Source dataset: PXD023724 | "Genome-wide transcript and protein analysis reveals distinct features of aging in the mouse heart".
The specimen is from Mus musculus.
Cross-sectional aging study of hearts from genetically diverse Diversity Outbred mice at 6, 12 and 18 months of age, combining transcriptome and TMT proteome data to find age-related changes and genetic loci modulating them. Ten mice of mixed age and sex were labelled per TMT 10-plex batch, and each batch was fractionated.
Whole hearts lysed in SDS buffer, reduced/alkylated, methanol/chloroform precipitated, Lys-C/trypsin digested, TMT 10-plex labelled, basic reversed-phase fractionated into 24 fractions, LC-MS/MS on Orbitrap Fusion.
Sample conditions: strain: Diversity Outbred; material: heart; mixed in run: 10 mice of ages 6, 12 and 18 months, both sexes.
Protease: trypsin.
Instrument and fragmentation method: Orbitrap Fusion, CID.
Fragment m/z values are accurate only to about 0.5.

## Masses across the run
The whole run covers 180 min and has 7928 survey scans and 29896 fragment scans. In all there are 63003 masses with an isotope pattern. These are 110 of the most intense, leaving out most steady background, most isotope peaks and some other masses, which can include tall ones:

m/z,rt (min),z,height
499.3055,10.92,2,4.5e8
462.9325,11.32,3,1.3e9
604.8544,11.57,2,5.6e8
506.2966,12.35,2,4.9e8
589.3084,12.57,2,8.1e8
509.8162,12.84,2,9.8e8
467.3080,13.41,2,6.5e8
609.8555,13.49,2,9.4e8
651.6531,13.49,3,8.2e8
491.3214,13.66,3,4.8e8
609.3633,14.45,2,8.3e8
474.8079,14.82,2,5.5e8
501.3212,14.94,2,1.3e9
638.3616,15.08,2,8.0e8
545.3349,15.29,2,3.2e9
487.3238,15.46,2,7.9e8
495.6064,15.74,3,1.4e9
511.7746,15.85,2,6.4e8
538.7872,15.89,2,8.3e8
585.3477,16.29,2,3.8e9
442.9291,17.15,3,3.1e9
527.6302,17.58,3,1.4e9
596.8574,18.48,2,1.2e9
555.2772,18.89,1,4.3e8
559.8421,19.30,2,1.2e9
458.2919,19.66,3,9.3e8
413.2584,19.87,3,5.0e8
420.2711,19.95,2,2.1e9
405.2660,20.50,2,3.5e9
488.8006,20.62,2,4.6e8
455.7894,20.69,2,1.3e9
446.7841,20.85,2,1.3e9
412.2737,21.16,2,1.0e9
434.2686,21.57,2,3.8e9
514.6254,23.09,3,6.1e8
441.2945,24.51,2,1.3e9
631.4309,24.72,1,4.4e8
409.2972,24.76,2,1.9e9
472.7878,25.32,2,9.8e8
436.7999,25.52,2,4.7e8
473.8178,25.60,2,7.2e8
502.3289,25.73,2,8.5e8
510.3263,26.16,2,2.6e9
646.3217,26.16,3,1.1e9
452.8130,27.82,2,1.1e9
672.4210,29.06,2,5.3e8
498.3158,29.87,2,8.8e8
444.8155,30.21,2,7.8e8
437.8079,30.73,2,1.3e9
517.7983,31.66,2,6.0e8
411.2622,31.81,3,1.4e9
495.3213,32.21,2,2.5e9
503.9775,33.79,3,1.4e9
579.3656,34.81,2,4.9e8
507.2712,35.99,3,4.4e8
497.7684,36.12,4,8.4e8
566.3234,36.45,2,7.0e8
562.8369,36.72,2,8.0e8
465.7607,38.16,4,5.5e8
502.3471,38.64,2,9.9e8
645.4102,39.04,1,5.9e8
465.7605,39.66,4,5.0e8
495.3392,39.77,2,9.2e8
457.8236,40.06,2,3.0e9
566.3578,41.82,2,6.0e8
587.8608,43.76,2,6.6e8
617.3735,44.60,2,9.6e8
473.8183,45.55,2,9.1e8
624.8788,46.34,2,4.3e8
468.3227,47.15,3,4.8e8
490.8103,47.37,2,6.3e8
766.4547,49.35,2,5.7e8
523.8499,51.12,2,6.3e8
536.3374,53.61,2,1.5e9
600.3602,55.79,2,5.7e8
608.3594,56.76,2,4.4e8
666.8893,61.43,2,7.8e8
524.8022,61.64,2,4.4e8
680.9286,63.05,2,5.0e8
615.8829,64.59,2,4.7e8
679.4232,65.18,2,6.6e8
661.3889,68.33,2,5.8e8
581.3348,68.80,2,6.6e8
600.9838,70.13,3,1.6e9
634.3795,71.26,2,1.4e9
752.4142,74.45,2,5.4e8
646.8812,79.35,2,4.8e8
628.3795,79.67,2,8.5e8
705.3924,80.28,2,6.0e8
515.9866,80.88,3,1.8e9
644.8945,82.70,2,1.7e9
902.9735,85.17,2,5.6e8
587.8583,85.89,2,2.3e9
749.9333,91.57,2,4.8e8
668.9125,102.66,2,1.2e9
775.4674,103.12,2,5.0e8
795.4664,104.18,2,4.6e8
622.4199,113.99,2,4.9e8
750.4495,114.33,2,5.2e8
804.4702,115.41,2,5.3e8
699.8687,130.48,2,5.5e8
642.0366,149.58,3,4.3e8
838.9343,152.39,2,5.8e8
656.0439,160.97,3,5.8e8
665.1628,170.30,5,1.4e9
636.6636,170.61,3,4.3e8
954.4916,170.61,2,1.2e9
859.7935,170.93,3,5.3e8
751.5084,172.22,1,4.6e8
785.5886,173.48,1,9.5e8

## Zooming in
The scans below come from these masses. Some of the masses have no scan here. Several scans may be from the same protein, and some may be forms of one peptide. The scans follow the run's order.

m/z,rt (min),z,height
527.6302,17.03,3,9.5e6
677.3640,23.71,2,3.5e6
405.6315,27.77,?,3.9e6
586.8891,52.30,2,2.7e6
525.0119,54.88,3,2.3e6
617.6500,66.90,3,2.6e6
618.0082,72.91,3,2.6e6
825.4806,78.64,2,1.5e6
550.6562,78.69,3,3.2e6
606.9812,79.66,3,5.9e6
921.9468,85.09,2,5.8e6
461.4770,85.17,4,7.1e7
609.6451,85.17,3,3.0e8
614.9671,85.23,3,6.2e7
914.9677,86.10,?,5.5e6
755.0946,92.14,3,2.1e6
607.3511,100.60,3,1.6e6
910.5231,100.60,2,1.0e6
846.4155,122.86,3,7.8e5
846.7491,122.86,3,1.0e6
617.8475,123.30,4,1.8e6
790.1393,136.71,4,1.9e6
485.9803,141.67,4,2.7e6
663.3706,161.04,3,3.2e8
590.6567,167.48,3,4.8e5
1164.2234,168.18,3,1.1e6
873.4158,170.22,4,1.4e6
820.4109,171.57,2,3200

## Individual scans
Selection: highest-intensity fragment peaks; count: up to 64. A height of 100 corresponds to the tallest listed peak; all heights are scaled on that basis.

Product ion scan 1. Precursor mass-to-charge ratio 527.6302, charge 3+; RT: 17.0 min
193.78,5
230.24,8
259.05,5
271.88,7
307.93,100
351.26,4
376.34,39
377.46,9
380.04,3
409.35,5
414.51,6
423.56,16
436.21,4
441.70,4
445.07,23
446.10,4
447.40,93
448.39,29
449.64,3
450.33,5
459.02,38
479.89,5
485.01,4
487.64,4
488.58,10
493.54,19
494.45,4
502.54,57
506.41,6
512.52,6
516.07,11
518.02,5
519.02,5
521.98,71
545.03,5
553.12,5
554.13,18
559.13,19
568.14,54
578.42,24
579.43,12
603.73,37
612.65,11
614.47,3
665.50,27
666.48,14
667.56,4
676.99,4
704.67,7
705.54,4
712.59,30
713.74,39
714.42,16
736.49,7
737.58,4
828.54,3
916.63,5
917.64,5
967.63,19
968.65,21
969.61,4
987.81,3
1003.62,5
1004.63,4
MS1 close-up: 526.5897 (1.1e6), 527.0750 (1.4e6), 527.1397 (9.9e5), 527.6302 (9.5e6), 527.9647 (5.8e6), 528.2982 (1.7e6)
Candidate: (tmt)-RLDSGSASMAK(tmt)
Match probability: 99%
From: Long-chain specific acyl-CoA dehydrogenase, mitochondrial (Acadl, P51174)
Annotated peaks:
307.93 b3++
447.40 y2
521.98 p-H2O+++
502.54 b8++
568.14 b9++
376.34 y1
459.02 b7++
603.73 b10++
448.39 y2 13C
665.50 y4
578.42 y3
967.63 y8
493.54 b8-H2O++
559.13 b9-H2O++
423.56 b6++
666.48 y4 13C
579.43 y3 13C
377.46 y1 13C
736.49 y5
1003.62 b8
916.63 b7
193.78 b1++
351.26 b4++
1004.63 b8 13C
737.58 y5 13C
828.54 b6-NH3
380.04 b5++
614.47 b3

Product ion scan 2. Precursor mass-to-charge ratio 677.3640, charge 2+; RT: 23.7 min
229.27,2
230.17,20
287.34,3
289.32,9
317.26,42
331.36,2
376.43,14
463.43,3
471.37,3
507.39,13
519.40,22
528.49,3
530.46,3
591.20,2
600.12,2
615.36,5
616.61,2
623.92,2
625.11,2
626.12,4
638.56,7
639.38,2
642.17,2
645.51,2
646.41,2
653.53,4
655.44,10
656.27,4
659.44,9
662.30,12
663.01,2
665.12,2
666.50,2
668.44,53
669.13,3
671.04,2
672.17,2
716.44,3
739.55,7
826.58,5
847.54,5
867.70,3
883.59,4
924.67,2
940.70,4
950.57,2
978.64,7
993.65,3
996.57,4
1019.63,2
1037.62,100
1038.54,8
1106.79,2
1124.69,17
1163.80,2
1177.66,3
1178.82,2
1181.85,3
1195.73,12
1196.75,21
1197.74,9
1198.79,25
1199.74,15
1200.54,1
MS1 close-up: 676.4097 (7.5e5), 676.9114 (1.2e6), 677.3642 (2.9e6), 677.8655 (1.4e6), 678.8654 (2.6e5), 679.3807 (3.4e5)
Candidate: (tmt)-SPGGSTMMK(tmt)
Match probability: 99%
From: Paralemmin-1 (Palm, Q9Z0P4)
Annotated peaks:
1037.62 y8
668.44 p-H2O++
317.26 b1
519.40 y8++
376.43 y1
507.39 y2
289.32 a1
1038.54 y8 13C
978.64 b8
638.56 y3
739.55 y4
847.54 b7
826.58 y5
615.36 b5
883.59 y6
940.70 y7
716.44 b6
528.49 b4
471.37 b3
950.57 a8
639.38 y3 13C
1019.63 y8-H2O

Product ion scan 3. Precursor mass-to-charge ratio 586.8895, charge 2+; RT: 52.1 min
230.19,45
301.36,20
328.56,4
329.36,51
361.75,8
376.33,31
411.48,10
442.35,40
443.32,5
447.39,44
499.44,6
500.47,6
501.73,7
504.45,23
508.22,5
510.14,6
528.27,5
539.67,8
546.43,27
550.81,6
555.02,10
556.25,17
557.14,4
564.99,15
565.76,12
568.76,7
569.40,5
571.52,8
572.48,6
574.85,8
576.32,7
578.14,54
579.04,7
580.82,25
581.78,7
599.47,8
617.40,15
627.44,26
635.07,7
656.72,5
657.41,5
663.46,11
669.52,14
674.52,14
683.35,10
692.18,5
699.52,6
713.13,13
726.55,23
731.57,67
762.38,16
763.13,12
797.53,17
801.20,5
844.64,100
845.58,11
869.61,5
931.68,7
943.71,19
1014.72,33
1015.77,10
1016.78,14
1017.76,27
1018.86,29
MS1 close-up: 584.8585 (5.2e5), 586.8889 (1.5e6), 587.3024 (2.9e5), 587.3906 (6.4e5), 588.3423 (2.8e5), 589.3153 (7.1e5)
Candidate: (tmt)-VLGQVAK(tmt)
Match probability: 99%
From: Complement C5 (C5, P06684)
Annotated peaks:
844.64 y6
731.57 y5
578.14 p-H2O++
329.36 b1
447.39 y2
442.35 b2
376.33 y1
546.43 y3
627.44 b4
726.55 b5
301.36 a1
797.53 b6
674.52 y4
845.58 y6 13C
599.47 a4
499.44 b3
443.32 b2 13C
657.41 y4-NH3

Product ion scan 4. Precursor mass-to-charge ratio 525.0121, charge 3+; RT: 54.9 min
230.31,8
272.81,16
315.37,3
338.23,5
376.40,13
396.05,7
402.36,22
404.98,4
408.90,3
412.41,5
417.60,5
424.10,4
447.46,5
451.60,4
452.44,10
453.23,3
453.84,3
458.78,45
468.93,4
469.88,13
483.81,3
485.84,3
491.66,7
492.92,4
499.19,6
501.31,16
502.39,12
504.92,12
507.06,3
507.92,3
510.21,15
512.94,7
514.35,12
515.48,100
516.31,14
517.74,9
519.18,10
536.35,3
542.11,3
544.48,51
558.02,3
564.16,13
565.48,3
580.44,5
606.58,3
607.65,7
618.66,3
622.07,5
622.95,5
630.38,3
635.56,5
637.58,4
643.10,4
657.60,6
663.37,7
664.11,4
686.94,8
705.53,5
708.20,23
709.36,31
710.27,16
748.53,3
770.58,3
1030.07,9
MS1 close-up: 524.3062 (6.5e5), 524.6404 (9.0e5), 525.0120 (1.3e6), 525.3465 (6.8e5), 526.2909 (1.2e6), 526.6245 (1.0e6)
Candidate: (tmt)-K(tmt)SELLPAK(tmt)
Match probability: 99%
From: Proteasome inhibitor PI31 subunit (Psmf1, Q8BHL8)
Annotated peaks:
515.48 b5++
544.48 y3
458.78 b4++
402.36 b3++
272.81 y3++
376.40 y1
564.16 b6++
519.18 p-H2O+++
447.46 y2
770.58 y5

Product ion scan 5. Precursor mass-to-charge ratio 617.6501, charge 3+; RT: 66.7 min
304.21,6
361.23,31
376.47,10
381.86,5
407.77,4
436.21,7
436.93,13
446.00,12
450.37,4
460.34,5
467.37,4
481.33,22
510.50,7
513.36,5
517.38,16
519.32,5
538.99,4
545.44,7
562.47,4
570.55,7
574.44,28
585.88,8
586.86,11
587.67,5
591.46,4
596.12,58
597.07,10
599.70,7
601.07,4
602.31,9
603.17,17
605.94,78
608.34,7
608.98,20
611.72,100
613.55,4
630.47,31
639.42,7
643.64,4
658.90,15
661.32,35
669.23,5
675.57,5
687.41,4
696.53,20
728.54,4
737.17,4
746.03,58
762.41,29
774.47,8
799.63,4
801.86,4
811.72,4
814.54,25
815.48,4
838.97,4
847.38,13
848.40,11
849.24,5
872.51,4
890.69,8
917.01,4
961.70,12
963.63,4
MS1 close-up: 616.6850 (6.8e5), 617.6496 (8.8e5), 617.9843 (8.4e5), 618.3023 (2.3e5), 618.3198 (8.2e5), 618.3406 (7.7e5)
Candidate: (tmt)-QLVDEFQTSGGVGER
Match probability: 99%
From: Carnitine O-acetyltransferase (Crat, P47934)
Annotated peaks:
611.72 p-H2O+++
596.12 b8++
746.03 b12++
661.32 y7
361.23 y3
630.47 b9-H2O++
762.41 y8
574.44 y6
814.54 b5
481.33 b6++
696.53 b11++
517.38 y5
658.90 b10-H2O++
436.93 y9-H2O++
446.00 y9++
961.70 b6
586.86 b8-H2O++
774.47 b13++
570.55 b3
545.44 b7++
639.42 b9++
304.21 y2
460.34 y4
381.86 y8++
519.32 y10++
815.48 b5 13C
872.51 y9-H2O
838.97 b14++

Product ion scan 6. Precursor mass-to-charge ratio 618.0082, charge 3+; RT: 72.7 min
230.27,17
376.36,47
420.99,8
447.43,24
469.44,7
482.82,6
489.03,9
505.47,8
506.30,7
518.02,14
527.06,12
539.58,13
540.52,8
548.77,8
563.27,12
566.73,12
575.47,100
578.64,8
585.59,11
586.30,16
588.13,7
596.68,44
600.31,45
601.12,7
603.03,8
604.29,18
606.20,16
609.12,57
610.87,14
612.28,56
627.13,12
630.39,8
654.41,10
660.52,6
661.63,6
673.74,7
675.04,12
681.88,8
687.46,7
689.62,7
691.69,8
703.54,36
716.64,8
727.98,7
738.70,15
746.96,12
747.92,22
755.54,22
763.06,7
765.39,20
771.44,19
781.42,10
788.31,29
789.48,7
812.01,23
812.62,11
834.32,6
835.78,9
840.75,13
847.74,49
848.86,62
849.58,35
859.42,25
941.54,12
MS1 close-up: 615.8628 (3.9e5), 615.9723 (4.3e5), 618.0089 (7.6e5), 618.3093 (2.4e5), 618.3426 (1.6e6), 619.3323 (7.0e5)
Candidate: (tmt)-LQEQLGNDVVEK(tmt), carrying a sodium ion in place of a proton (+21.982 Da) at an undetermined site
Match probability: 90%
From: Phosphomannomutase 2 (Pmm2, Q9Z2M7)
Annotated peaks:
575.47 b8++
612.28 p-H2O+++
376.36 y1
600.31 b3
703.54 y4
755.54 y11++
604.29 y3
586.30 y3-H2O
627.13 y9++
563.27 y8++
505.47 y2
691.69 y10++
420.99 y5++
601.12 b3 13C

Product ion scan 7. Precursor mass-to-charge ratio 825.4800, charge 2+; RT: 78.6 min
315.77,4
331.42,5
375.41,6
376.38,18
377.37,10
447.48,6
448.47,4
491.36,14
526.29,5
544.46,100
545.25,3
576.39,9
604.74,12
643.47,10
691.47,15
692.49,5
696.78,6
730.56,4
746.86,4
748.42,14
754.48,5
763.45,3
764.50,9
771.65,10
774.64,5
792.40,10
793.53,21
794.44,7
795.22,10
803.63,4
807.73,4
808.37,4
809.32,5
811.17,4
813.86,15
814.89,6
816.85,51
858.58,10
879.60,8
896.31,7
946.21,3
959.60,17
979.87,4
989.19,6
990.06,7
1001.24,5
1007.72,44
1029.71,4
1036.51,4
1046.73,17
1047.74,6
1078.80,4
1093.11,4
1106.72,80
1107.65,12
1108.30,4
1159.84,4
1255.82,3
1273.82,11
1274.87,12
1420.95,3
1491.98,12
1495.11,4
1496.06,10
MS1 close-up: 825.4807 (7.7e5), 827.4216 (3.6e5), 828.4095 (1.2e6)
Candidate: (tmt)-FNLSTSQVPAK(tmt)
Match probability: 99%
From: Carnitine O-acetyltransferase (Crat, P47934)
Annotated peaks:
544.46 y3
1106.72 b8
816.85 p-H2O++
1007.72 b7
376.38 y1
959.60 y7
1046.73 y8
691.47 b4
491.36 b2
1107.65 b8 13C
1274.87 b10
1273.82 y10
792.40 b5
771.65 y5
377.37 b1
858.58 y6
643.47 y4
764.50 a5
576.39 a3
879.60 b6
447.48 y2
1047.74 y8 13C
774.64 b5-H2O
692.49 b4 13C
754.48 y5-NH3
1029.71 y8-NH3
1159.84 y9
1078.80 a8
1255.82 y10-H2O

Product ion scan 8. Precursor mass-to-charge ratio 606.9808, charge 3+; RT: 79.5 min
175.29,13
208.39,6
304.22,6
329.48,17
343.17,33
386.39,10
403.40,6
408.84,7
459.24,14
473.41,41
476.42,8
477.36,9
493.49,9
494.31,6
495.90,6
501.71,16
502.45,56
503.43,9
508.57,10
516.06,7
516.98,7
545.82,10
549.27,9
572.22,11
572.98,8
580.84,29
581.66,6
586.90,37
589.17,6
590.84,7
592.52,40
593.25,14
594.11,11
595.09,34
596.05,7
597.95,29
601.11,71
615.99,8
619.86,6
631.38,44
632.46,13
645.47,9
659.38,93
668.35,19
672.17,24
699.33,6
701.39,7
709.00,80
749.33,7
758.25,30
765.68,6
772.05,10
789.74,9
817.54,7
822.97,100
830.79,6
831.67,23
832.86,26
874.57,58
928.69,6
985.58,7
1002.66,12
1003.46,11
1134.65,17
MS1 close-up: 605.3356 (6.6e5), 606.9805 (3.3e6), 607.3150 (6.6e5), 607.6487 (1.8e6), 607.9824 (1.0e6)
Candidate: (tmt)-RGLEMEGWEVVER
Match probability: 99%
From: DnaJ homolog subfamily C member 11 (Dnajc11, Q5U458)
Annotated peaks:
822.97 b12++
659.38 b9++
709.00 b10++
601.11 p-H2O+++
874.57 y7
502.45 y4
631.38 y5
473.41 b6++
595.09 b8++
343.17 b4++
1134.65 y9
175.29 y1
1002.66 b7
386.39 b1
503.43 y4 13C
817.54 y6
408.84 b5++
403.40 y3
304.22 y2

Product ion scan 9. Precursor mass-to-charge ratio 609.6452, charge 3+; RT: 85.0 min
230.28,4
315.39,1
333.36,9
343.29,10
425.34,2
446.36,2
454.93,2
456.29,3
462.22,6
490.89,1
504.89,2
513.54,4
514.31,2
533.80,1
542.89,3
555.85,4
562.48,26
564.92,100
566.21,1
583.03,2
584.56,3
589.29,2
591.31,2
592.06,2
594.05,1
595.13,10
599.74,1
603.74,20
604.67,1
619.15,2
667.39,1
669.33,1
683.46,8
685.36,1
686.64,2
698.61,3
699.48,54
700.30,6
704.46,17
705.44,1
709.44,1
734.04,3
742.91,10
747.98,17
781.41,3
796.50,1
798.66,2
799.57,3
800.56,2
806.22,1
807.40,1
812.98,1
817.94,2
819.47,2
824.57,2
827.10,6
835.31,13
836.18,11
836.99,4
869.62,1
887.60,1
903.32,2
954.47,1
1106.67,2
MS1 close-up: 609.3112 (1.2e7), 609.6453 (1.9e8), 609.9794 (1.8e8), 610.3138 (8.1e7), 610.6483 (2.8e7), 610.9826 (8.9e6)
Candidate: unidentified

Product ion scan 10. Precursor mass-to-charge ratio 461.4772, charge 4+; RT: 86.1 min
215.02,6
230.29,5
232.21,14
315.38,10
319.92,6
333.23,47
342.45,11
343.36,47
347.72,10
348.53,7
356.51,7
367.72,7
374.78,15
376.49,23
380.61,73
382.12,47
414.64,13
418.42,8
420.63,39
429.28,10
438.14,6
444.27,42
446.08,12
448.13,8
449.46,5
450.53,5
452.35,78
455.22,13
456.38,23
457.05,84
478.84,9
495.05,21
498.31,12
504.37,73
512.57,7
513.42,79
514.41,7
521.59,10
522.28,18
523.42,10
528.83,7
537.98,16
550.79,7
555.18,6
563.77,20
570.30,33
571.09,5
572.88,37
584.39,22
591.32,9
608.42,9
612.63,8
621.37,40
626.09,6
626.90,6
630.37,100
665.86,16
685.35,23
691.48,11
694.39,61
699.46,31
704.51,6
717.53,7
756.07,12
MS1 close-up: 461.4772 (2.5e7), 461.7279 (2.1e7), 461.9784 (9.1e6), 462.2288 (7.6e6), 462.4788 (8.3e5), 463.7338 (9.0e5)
Candidate: (tmt)-ILGADTSVDLEETGR plus a calcium ion in place of two protons (+37.947 Da), site not determined
Match probability: 90%
From: ATP synthase F(1) complex subunit alpha, mitochondrial (Atp5f1a, Q03265)
Annotated peaks:
630.37 y11++
457.05 p-H2O++++
513.42 b3
694.39 y13++
333.23 y3
343.36 b1
444.27 b7++
572.88 y10++
570.30 b9++
699.46 b5
456.38 b2
685.35 y13-H2O++
584.39 b4
522.28 y9++
665.86 y12++
232.21 y2
756.07 b12++
691.48 b11++
315.38 a1
429.28 y7++
478.84 y8++
591.32 y5
514.41 b3 13C
704.51 y6

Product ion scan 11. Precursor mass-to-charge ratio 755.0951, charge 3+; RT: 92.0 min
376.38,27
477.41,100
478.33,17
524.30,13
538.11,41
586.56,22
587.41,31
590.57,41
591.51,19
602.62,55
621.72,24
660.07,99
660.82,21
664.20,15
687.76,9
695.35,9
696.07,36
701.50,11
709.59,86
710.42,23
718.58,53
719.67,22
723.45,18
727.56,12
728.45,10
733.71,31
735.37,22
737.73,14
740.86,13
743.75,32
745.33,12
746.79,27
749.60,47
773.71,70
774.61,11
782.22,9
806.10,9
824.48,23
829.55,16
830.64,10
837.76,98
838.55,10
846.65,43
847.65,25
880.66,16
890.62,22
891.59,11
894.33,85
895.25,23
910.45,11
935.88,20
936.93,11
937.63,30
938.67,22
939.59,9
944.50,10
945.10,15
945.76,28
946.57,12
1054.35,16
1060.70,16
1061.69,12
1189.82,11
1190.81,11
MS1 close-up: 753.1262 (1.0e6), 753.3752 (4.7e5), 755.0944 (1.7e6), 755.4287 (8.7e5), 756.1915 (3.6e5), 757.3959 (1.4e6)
Candidate: (tmt)-PQLQQLHEDVQQITK(tmt)
Match probability: 99%
From: Coiled-coil domain-containing protein 141 (Ccdc141, E9Q8Q6)
Annotated peaks:
477.41 y2
660.07 b9++
837.76 b12++
709.59 b10++
894.33 b13++
773.71 b11++
602.62 b8++
718.58 y4
846.65 y5
538.11 b7++
590.57 y3
937.63 b6
945.76 y6
376.38 y1
847.65 y5 13C
824.48 b5
938.67 b6 13C
719.67 y4 13C
591.51 y3 13C
478.33 y2 13C
829.55 y5-NH3
1060.70 y7
664.20 y9++
1061.69 y7 13C
946.57 y6 13C
701.50 y4-NH3
1189.82 y8
830.64 y5-NH3 13C

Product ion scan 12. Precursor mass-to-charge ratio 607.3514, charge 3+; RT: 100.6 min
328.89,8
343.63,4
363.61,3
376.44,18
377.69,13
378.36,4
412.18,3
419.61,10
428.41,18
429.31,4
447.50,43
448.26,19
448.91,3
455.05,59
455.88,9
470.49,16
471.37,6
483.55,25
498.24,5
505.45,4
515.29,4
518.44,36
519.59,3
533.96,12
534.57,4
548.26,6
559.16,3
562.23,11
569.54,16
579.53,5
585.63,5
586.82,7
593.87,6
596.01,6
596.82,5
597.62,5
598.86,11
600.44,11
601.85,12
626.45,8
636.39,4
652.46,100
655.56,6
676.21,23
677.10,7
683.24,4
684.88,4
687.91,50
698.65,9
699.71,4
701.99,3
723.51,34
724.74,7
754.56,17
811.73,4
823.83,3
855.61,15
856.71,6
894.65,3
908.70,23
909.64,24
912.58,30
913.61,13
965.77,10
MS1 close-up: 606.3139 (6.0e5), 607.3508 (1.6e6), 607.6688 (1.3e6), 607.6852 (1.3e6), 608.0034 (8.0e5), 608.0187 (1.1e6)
Candidate: (tmt)-EAPQVTGPIEVPVVR
Match probability: 99%
From: Cysteine-rich protein 2 (Crip2, Q9DCT8)
Annotated peaks:
455.05 y8++
912.58 b7
483.55 y9++
908.70 y8
676.21 b11++
754.56 b5
569.54 y5
470.49 y4
855.61 b6
913.61 b7 13C
533.96 y10++
562.23 b9++
965.77 y9
698.65 y6
626.45 b10++
856.71 b6 13C
471.37 y4 13C
655.56 b4
811.73 y7
699.71 y6 13C
505.45 b8++
894.65 b7-H2O

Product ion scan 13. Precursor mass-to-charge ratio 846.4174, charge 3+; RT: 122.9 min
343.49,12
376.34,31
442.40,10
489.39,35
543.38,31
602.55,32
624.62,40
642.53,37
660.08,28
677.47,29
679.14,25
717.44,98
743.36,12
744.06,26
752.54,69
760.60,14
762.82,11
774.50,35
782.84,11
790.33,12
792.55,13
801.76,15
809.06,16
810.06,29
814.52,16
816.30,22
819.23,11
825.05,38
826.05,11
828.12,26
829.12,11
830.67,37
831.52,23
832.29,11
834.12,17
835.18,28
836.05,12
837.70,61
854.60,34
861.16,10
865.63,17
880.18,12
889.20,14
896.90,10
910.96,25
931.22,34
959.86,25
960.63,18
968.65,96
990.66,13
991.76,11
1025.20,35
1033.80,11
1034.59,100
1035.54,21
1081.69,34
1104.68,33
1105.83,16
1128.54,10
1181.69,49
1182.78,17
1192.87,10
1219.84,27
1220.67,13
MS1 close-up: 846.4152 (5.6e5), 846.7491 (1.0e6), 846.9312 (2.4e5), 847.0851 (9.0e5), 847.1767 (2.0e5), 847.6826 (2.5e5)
Candidate: (tmt)-MNSDLEDFHDNC(cam)IDLLK(tmt)
Match probability: 99%
From: Coiled-coil domain-containing protein 141 (Ccdc141, E9Q8Q6)
Annotated peaks:
1034.59 b7
717.44 y4 or b10++
968.65 b14++
752.54 y10++
1181.69 b8
830.67 y5
774.50 b11++
489.39 y2
1025.20 b15++
854.60 b12++
931.22 y13++
1081.69 b16++
1104.68 y7
602.55 y3
376.34 y1
677.47 b4
810.06 y11++
660.08 b9++
1219.84 y8
910.96 b13++
679.14 y9++
831.52 y5 13C
1035.54 b7 13C
1182.78 b8 13C
1105.83 y7 13C
990.66 y6
1220.67 y8 13C
790.33 b5

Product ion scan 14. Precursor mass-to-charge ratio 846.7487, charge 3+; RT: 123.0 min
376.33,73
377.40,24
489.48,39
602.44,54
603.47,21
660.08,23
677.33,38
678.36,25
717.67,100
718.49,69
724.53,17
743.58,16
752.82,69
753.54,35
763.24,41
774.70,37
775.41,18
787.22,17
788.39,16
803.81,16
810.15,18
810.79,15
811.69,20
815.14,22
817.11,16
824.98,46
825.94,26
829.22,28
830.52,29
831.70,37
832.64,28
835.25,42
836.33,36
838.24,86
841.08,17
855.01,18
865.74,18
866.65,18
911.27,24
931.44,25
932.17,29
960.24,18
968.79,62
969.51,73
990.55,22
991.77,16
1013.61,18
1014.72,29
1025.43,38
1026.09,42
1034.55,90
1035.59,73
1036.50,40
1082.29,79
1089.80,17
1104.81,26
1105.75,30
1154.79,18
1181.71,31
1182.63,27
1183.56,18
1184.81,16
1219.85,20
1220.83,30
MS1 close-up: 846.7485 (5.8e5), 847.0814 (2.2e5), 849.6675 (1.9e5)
Against scan 13, the neutral mass is about 0.99 Da heavier. Recurring here: that scan's b15++, y1, y2, y3, y5, y6, y10++ and y13++.
Candidate: (tmt)-MNSDLEDFHDN(deam)C(cam)IDLLK(tmt)
Match probability: 80%
From: Coiled-coil domain-containing protein 141 (Ccdc141, E9Q8Q6), if the peptide is right
Annotated peaks:
717.67 y4 or b10++
1034.55 b7
1082.29 b16++
376.33 y1
1035.59 b7 13C
752.82 y10++
968.79 b14++
602.44 y3
489.48 y2
677.33 b4
1025.43 b15++
1181.71 b8
1220.83 y8
1105.75 y7
830.52 y5
1182.63 b8 13C
931.44 y13++
377.40 y1 13C
660.08 b9++ or y14+++
990.55 y6
603.47 y3 13C
855.01 b12++
841.08 p-H2O+++
1089.80 y16++
810.79 y11++

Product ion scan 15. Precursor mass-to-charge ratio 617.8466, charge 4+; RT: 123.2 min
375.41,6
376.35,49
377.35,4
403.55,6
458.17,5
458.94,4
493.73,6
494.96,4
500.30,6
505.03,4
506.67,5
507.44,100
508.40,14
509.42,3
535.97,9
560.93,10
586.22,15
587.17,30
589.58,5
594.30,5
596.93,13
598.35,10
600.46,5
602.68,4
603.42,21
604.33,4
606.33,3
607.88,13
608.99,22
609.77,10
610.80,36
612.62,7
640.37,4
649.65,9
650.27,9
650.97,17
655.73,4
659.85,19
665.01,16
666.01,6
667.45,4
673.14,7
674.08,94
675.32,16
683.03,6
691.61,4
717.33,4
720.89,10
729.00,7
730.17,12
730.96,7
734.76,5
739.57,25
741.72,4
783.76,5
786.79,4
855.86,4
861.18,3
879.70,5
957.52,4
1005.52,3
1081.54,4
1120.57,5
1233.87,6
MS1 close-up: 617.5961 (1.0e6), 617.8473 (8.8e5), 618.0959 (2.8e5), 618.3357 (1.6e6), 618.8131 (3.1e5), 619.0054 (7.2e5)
Candidate: no reliable match

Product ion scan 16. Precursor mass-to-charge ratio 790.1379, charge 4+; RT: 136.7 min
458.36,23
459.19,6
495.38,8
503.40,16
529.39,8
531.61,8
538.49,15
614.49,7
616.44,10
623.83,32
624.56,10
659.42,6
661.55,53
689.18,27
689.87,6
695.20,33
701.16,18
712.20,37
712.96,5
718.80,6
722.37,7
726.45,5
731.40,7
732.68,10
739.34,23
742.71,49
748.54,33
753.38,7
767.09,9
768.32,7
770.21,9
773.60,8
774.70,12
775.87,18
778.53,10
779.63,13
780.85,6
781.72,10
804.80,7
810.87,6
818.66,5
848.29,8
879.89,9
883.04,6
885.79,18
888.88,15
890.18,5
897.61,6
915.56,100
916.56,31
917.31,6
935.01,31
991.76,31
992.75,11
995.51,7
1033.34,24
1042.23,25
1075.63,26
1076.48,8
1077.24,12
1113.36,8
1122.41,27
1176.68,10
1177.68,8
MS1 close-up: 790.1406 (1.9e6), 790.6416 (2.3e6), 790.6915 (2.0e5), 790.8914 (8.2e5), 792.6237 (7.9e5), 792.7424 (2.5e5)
Candidate: (tmt)-AGHPFMWNEHLGYVLTC(cam)PSN(deam)LGTGLR
Match probability: 98%
From: Creatine kinase M-type (Ckm, P07310)
Annotated peaks:
915.56 y9
661.55 b15+++
748.54 b17+++
695.20 y13++
623.83 b14+++
916.56 y9 13C
991.76 b15++
935.01 b14++
1122.41 b17++
1075.63 y10
1042.23 b16++
739.34 b5
458.36 y9++
885.79 b13++
503.40 y5
538.49 y10++
888.88 y23+++
1176.68 y11
616.44 y6
1076.48 y10 13C
1177.68 y11 13C
495.38 b3
731.40 y7
897.61 y9-H2O
818.66 y8

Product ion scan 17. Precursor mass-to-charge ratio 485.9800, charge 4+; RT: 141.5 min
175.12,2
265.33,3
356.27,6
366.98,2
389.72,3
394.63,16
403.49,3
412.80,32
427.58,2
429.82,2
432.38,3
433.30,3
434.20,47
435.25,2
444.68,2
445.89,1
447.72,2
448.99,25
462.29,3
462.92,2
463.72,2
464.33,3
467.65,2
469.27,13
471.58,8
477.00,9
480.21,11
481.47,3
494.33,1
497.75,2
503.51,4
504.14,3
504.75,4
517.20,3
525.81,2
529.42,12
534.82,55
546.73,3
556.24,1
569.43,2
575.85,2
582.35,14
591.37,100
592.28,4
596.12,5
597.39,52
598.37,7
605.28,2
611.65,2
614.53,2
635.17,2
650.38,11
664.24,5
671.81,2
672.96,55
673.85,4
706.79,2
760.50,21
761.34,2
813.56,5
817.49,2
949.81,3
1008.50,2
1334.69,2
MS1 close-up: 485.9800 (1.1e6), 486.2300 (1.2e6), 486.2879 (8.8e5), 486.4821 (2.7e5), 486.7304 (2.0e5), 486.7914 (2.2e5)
Candidate: (tmt)-GFYYLMQELPQER + a calcium ion in place of two protons (+37.947 Da) (site open)
Match probability: 90%
From: Long-chain specific acyl-CoA dehydrogenase, mitochondrial (Acadl, P51174)
Annotated peaks:
591.37 y9++
534.82 y8++
672.96 y10++
597.39 b3
434.20 b2
760.50 b4
582.35 y9-H2O++
469.27 y7++
529.42 y4
650.38 b8++
598.37 b3 13C
432.38 y3
265.33 y4++
525.81 y8-H2O++
761.34 b4 13C
435.25 b2 13C

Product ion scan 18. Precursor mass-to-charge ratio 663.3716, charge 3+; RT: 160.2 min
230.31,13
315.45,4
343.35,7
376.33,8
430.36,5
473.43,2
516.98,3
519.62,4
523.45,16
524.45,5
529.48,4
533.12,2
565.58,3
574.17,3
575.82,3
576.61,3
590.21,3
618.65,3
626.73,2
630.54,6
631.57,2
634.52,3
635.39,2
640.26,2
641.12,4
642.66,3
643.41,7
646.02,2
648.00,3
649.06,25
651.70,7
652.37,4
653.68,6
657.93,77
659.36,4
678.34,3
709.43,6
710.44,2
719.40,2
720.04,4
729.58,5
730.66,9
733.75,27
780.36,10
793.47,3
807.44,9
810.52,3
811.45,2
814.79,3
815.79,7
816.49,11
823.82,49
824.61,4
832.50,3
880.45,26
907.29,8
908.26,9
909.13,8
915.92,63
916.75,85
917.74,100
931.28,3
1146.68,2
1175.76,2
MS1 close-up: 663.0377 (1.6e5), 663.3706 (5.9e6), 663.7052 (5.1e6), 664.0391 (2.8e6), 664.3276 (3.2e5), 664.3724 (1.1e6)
Candidate: no peptide assigned

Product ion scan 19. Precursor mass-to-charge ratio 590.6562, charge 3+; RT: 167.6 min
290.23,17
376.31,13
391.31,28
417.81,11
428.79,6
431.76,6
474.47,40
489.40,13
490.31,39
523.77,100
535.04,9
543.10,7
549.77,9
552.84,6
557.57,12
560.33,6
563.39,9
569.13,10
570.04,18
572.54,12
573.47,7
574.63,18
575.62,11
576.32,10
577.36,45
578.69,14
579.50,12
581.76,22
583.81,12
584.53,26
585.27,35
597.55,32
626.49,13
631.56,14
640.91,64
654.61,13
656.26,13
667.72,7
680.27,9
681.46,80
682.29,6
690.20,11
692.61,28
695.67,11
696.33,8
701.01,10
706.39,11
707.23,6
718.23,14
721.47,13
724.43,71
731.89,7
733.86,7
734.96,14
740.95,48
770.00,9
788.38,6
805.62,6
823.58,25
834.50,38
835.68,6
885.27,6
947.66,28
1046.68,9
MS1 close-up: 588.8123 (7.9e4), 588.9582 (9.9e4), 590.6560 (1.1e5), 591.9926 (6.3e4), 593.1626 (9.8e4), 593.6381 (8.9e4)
Candidate: (tmt)-TGEGFLLVFSVTDR
Match probability: 99%
From: Ras-related protein R-Ras2 (Rras2, P62071)
Annotated peaks:
523.77 b8++
681.46 b11-H2O++
724.43 y6
640.91 b10++
740.95 b12++
577.36 y5
474.47 b7++
490.31 y4
834.50 b6
597.55 b9++
947.66 b7
391.31 y3
823.58 y7
290.23 y2
489.40 a3
721.47 b5
706.39 y6-H2O
1046.68 b8
731.89 b12-H2O++
835.68 b6 13C
560.33 y5-NH3
707.23 y6-H2O 13C

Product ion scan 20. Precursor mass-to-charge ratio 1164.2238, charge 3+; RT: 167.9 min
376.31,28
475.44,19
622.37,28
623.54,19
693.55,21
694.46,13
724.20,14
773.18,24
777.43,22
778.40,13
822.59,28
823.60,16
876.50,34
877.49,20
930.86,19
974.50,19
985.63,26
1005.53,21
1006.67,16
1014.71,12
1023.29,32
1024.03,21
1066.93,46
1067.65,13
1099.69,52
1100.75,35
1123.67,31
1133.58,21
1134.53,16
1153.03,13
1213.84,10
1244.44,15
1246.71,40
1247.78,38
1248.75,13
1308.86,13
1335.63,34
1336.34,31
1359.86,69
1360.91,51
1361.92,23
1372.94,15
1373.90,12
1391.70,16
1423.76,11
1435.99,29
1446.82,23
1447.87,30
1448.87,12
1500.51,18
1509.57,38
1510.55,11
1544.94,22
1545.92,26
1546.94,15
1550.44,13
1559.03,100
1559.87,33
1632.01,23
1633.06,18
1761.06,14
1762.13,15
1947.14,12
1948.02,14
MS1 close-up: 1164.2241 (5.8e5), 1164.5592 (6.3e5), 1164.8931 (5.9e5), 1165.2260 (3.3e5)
Candidate: (tmt)-MSEAEVEQLLSGQEDANGC(cam)IN(deam)YEAFVK(tmt)
Match probability: 60%
Not ruled out: (tmt)-MSEAEVEQLLSGQEDAN(deam)GC(cam)INYEAFVK(tmt) - 20%
From: Myosin light chain 4 (Myl4, P09541), if the peptide is right
Annotated peaks, taking the likeliest candidate:
1359.86 b10
1360.91 b10 13C
1066.93 y17++
1246.71 b9
1247.78 b9 13C
876.50 b6
1023.29 y16++
376.31 y1
822.59 y5
622.37 y3
1545.92 y11 13C
985.63 y6
773.18 y11++
1632.01 b13
1446.82 b11
1544.94 y11
777.43 b5
1005.53 b7
1133.58 b8
693.55 y4
877.49 b6 13C
475.44 y2
930.86 y14++
1633.06 b13 13C
1134.53 b8 13C
823.60 y5 13C
1006.67 b7 13C
1762.13 b14 13C
1948.02 b16 13C
1761.06 b14
724.20 b11++
778.40 b5 13C
1947.14 b16
1213.84 y8

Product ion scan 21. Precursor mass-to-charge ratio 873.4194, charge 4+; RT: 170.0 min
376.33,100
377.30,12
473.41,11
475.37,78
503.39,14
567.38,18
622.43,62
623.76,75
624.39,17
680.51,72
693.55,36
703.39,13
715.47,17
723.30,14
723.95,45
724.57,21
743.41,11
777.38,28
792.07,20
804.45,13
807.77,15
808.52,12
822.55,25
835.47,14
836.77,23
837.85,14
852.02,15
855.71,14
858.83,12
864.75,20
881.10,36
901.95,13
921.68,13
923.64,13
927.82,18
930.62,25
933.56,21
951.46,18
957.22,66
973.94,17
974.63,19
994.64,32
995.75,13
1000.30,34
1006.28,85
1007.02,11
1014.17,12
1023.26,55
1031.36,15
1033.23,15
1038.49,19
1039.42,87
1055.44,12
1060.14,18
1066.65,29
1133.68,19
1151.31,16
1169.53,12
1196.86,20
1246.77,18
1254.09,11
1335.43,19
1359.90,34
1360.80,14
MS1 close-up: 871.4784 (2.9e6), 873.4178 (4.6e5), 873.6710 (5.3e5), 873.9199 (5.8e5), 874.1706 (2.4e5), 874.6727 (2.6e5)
Candidate: (tmt)-MSEAEVEQLLSGQEDAN(deam)GC(cam)INYEAFVK(tmt)
Match probability: 90%
From: Myosin light chain 4 (Myl4, P09541)
Annotated peaks:
376.33 y1
475.37 y2
680.51 b10++
622.43 y3
1023.26 y16++
723.95 b11++
881.10 b14++
693.55 y4
1359.90 b10
994.64 y15++
1066.65 y17++
777.38 b5
822.55 y5
930.62 y14++
1196.86 b20++
1335.43 b22++
1133.68 b8
1246.77 b9
1060.14 b18++
973.94 b16++
715.47 y10++
1360.80 b10 13C
921.68 y14-H2O++
1014.17 y16-H2O++
377.30 y1 13C

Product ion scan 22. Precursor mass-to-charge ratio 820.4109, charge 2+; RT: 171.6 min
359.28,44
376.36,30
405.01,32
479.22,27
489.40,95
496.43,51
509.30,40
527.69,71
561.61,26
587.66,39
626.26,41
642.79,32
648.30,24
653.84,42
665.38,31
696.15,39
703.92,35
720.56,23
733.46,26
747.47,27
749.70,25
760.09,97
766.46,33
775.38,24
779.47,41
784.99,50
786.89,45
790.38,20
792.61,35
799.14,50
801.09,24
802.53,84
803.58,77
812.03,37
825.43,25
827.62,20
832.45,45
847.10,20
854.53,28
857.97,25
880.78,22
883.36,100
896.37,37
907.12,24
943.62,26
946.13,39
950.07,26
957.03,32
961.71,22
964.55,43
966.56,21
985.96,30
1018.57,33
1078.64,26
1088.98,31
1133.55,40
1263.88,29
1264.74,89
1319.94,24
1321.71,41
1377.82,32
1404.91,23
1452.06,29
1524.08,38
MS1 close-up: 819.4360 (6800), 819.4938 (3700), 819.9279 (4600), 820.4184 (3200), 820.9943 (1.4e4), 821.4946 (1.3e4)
Candidate: no reliable match

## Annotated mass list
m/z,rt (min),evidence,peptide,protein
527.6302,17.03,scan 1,(tmt)-RLDSGSASMAK(tmt),Acadl
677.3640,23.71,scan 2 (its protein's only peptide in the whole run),(tmt)-SPGGSTMMK(tmt),Palm (rests on one peptide)
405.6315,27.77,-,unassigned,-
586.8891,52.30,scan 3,(tmt)-VLGQVAK(tmt),C5
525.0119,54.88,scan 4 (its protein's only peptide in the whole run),(tmt)-K(tmt)SELLPAK(tmt),Psmf1 (rests on one peptide)
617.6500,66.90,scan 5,(tmt)-QLVDEFQTSGGVGER,Crat
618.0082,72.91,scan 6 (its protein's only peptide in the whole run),"(tmt)-LQEQLGNDVVEK(tmt), carrying a sodium ion in place of a proton (+21.982 Da) at an undetermined site",Pmm2 (rests on one peptide)
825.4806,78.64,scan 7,(tmt)-FNLSTSQVPAK(tmt),Crat
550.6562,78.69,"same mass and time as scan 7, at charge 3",(tmt)-FNLSTSQVPAK(tmt),Crat
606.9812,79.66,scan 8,(tmt)-RGLEMEGWEVVER,Dnajc11
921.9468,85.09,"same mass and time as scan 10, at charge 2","(tmt)-ILGADTSVDLEETGR, carrying a calcium ion in place of two protons (+37.947 Da) at an undetermined site",Atp5f1a
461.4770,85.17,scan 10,"(tmt)-ILGADTSVDLEETGR, carrying a calcium ion in place of two protons (+37.947 Da) at an undetermined site",Atp5f1a
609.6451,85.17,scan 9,unassigned,-
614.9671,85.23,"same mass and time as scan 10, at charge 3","(tmt)-ILGADTSVDLEETGR plus a calcium ion in place of two protons (+37.947 Da), site not determined",Atp5f1a
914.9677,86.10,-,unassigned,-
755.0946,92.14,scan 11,(tmt)-PQLQQLHEDVQQITK(tmt),Ccdc141
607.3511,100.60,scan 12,(tmt)-EAPQVTGPIEVPVVR,Crip2
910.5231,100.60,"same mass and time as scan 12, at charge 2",(tmt)-EAPQVTGPIEVPVVR,Crip2
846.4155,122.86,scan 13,(tmt)-MNSDLEDFHDNC(cam)IDLLK(tmt),Ccdc141
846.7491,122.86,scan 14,(tmt)-MNSDLEDFHDN(deam)C(cam)IDLLK(tmt) (uncertain),"Ccdc141, if the peptide is right"
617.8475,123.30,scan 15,unassigned,-
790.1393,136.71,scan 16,(tmt)-AGHPFMWNEHLGYVLTC(cam)PSN(deam)LGTGLR,Ckm
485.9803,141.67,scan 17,"(tmt)-GFYYLMQELPQER plus a calcium ion in place of two protons (+37.947 Da), site not determined",Acadl
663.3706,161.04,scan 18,unassigned,-
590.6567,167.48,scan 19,(tmt)-TGEGFLLVFSVTDR,Rras2
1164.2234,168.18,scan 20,(tmt)-MSEAEVEQLLSGQEDANGC(cam)IN(deam)YEAFVK(tmt) (uncertain),"Myl4, if the peptide is right"
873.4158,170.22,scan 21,(tmt)-MSEAEVEQLLSGQEDAN(deam)GC(cam)INYEAFVK(tmt),Myl4
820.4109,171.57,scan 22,unassigned,-

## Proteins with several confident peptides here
- Scans 1 and 17: 2 peptides of Long-chain specific acyl-CoA dehydrogenase, mitochondrial (Acadl, P51174). These scans cover residues 280-292 and 359-369 of its 430 residues.
- Scans 5 and 7: 2 peptides of Carnitine O-acetyltransferase (Crat, P47934). These scans cover residues 68-82 and 549-559 of its 626 residues.
- Scans 11 and 13: 2 peptides of Coiled-coil domain-containing protein 141 (Ccdc141, E9Q8Q6). These scans cover residues 732-746 and 1126-1142 of its 1531 residues. Scan 14 may belong here too.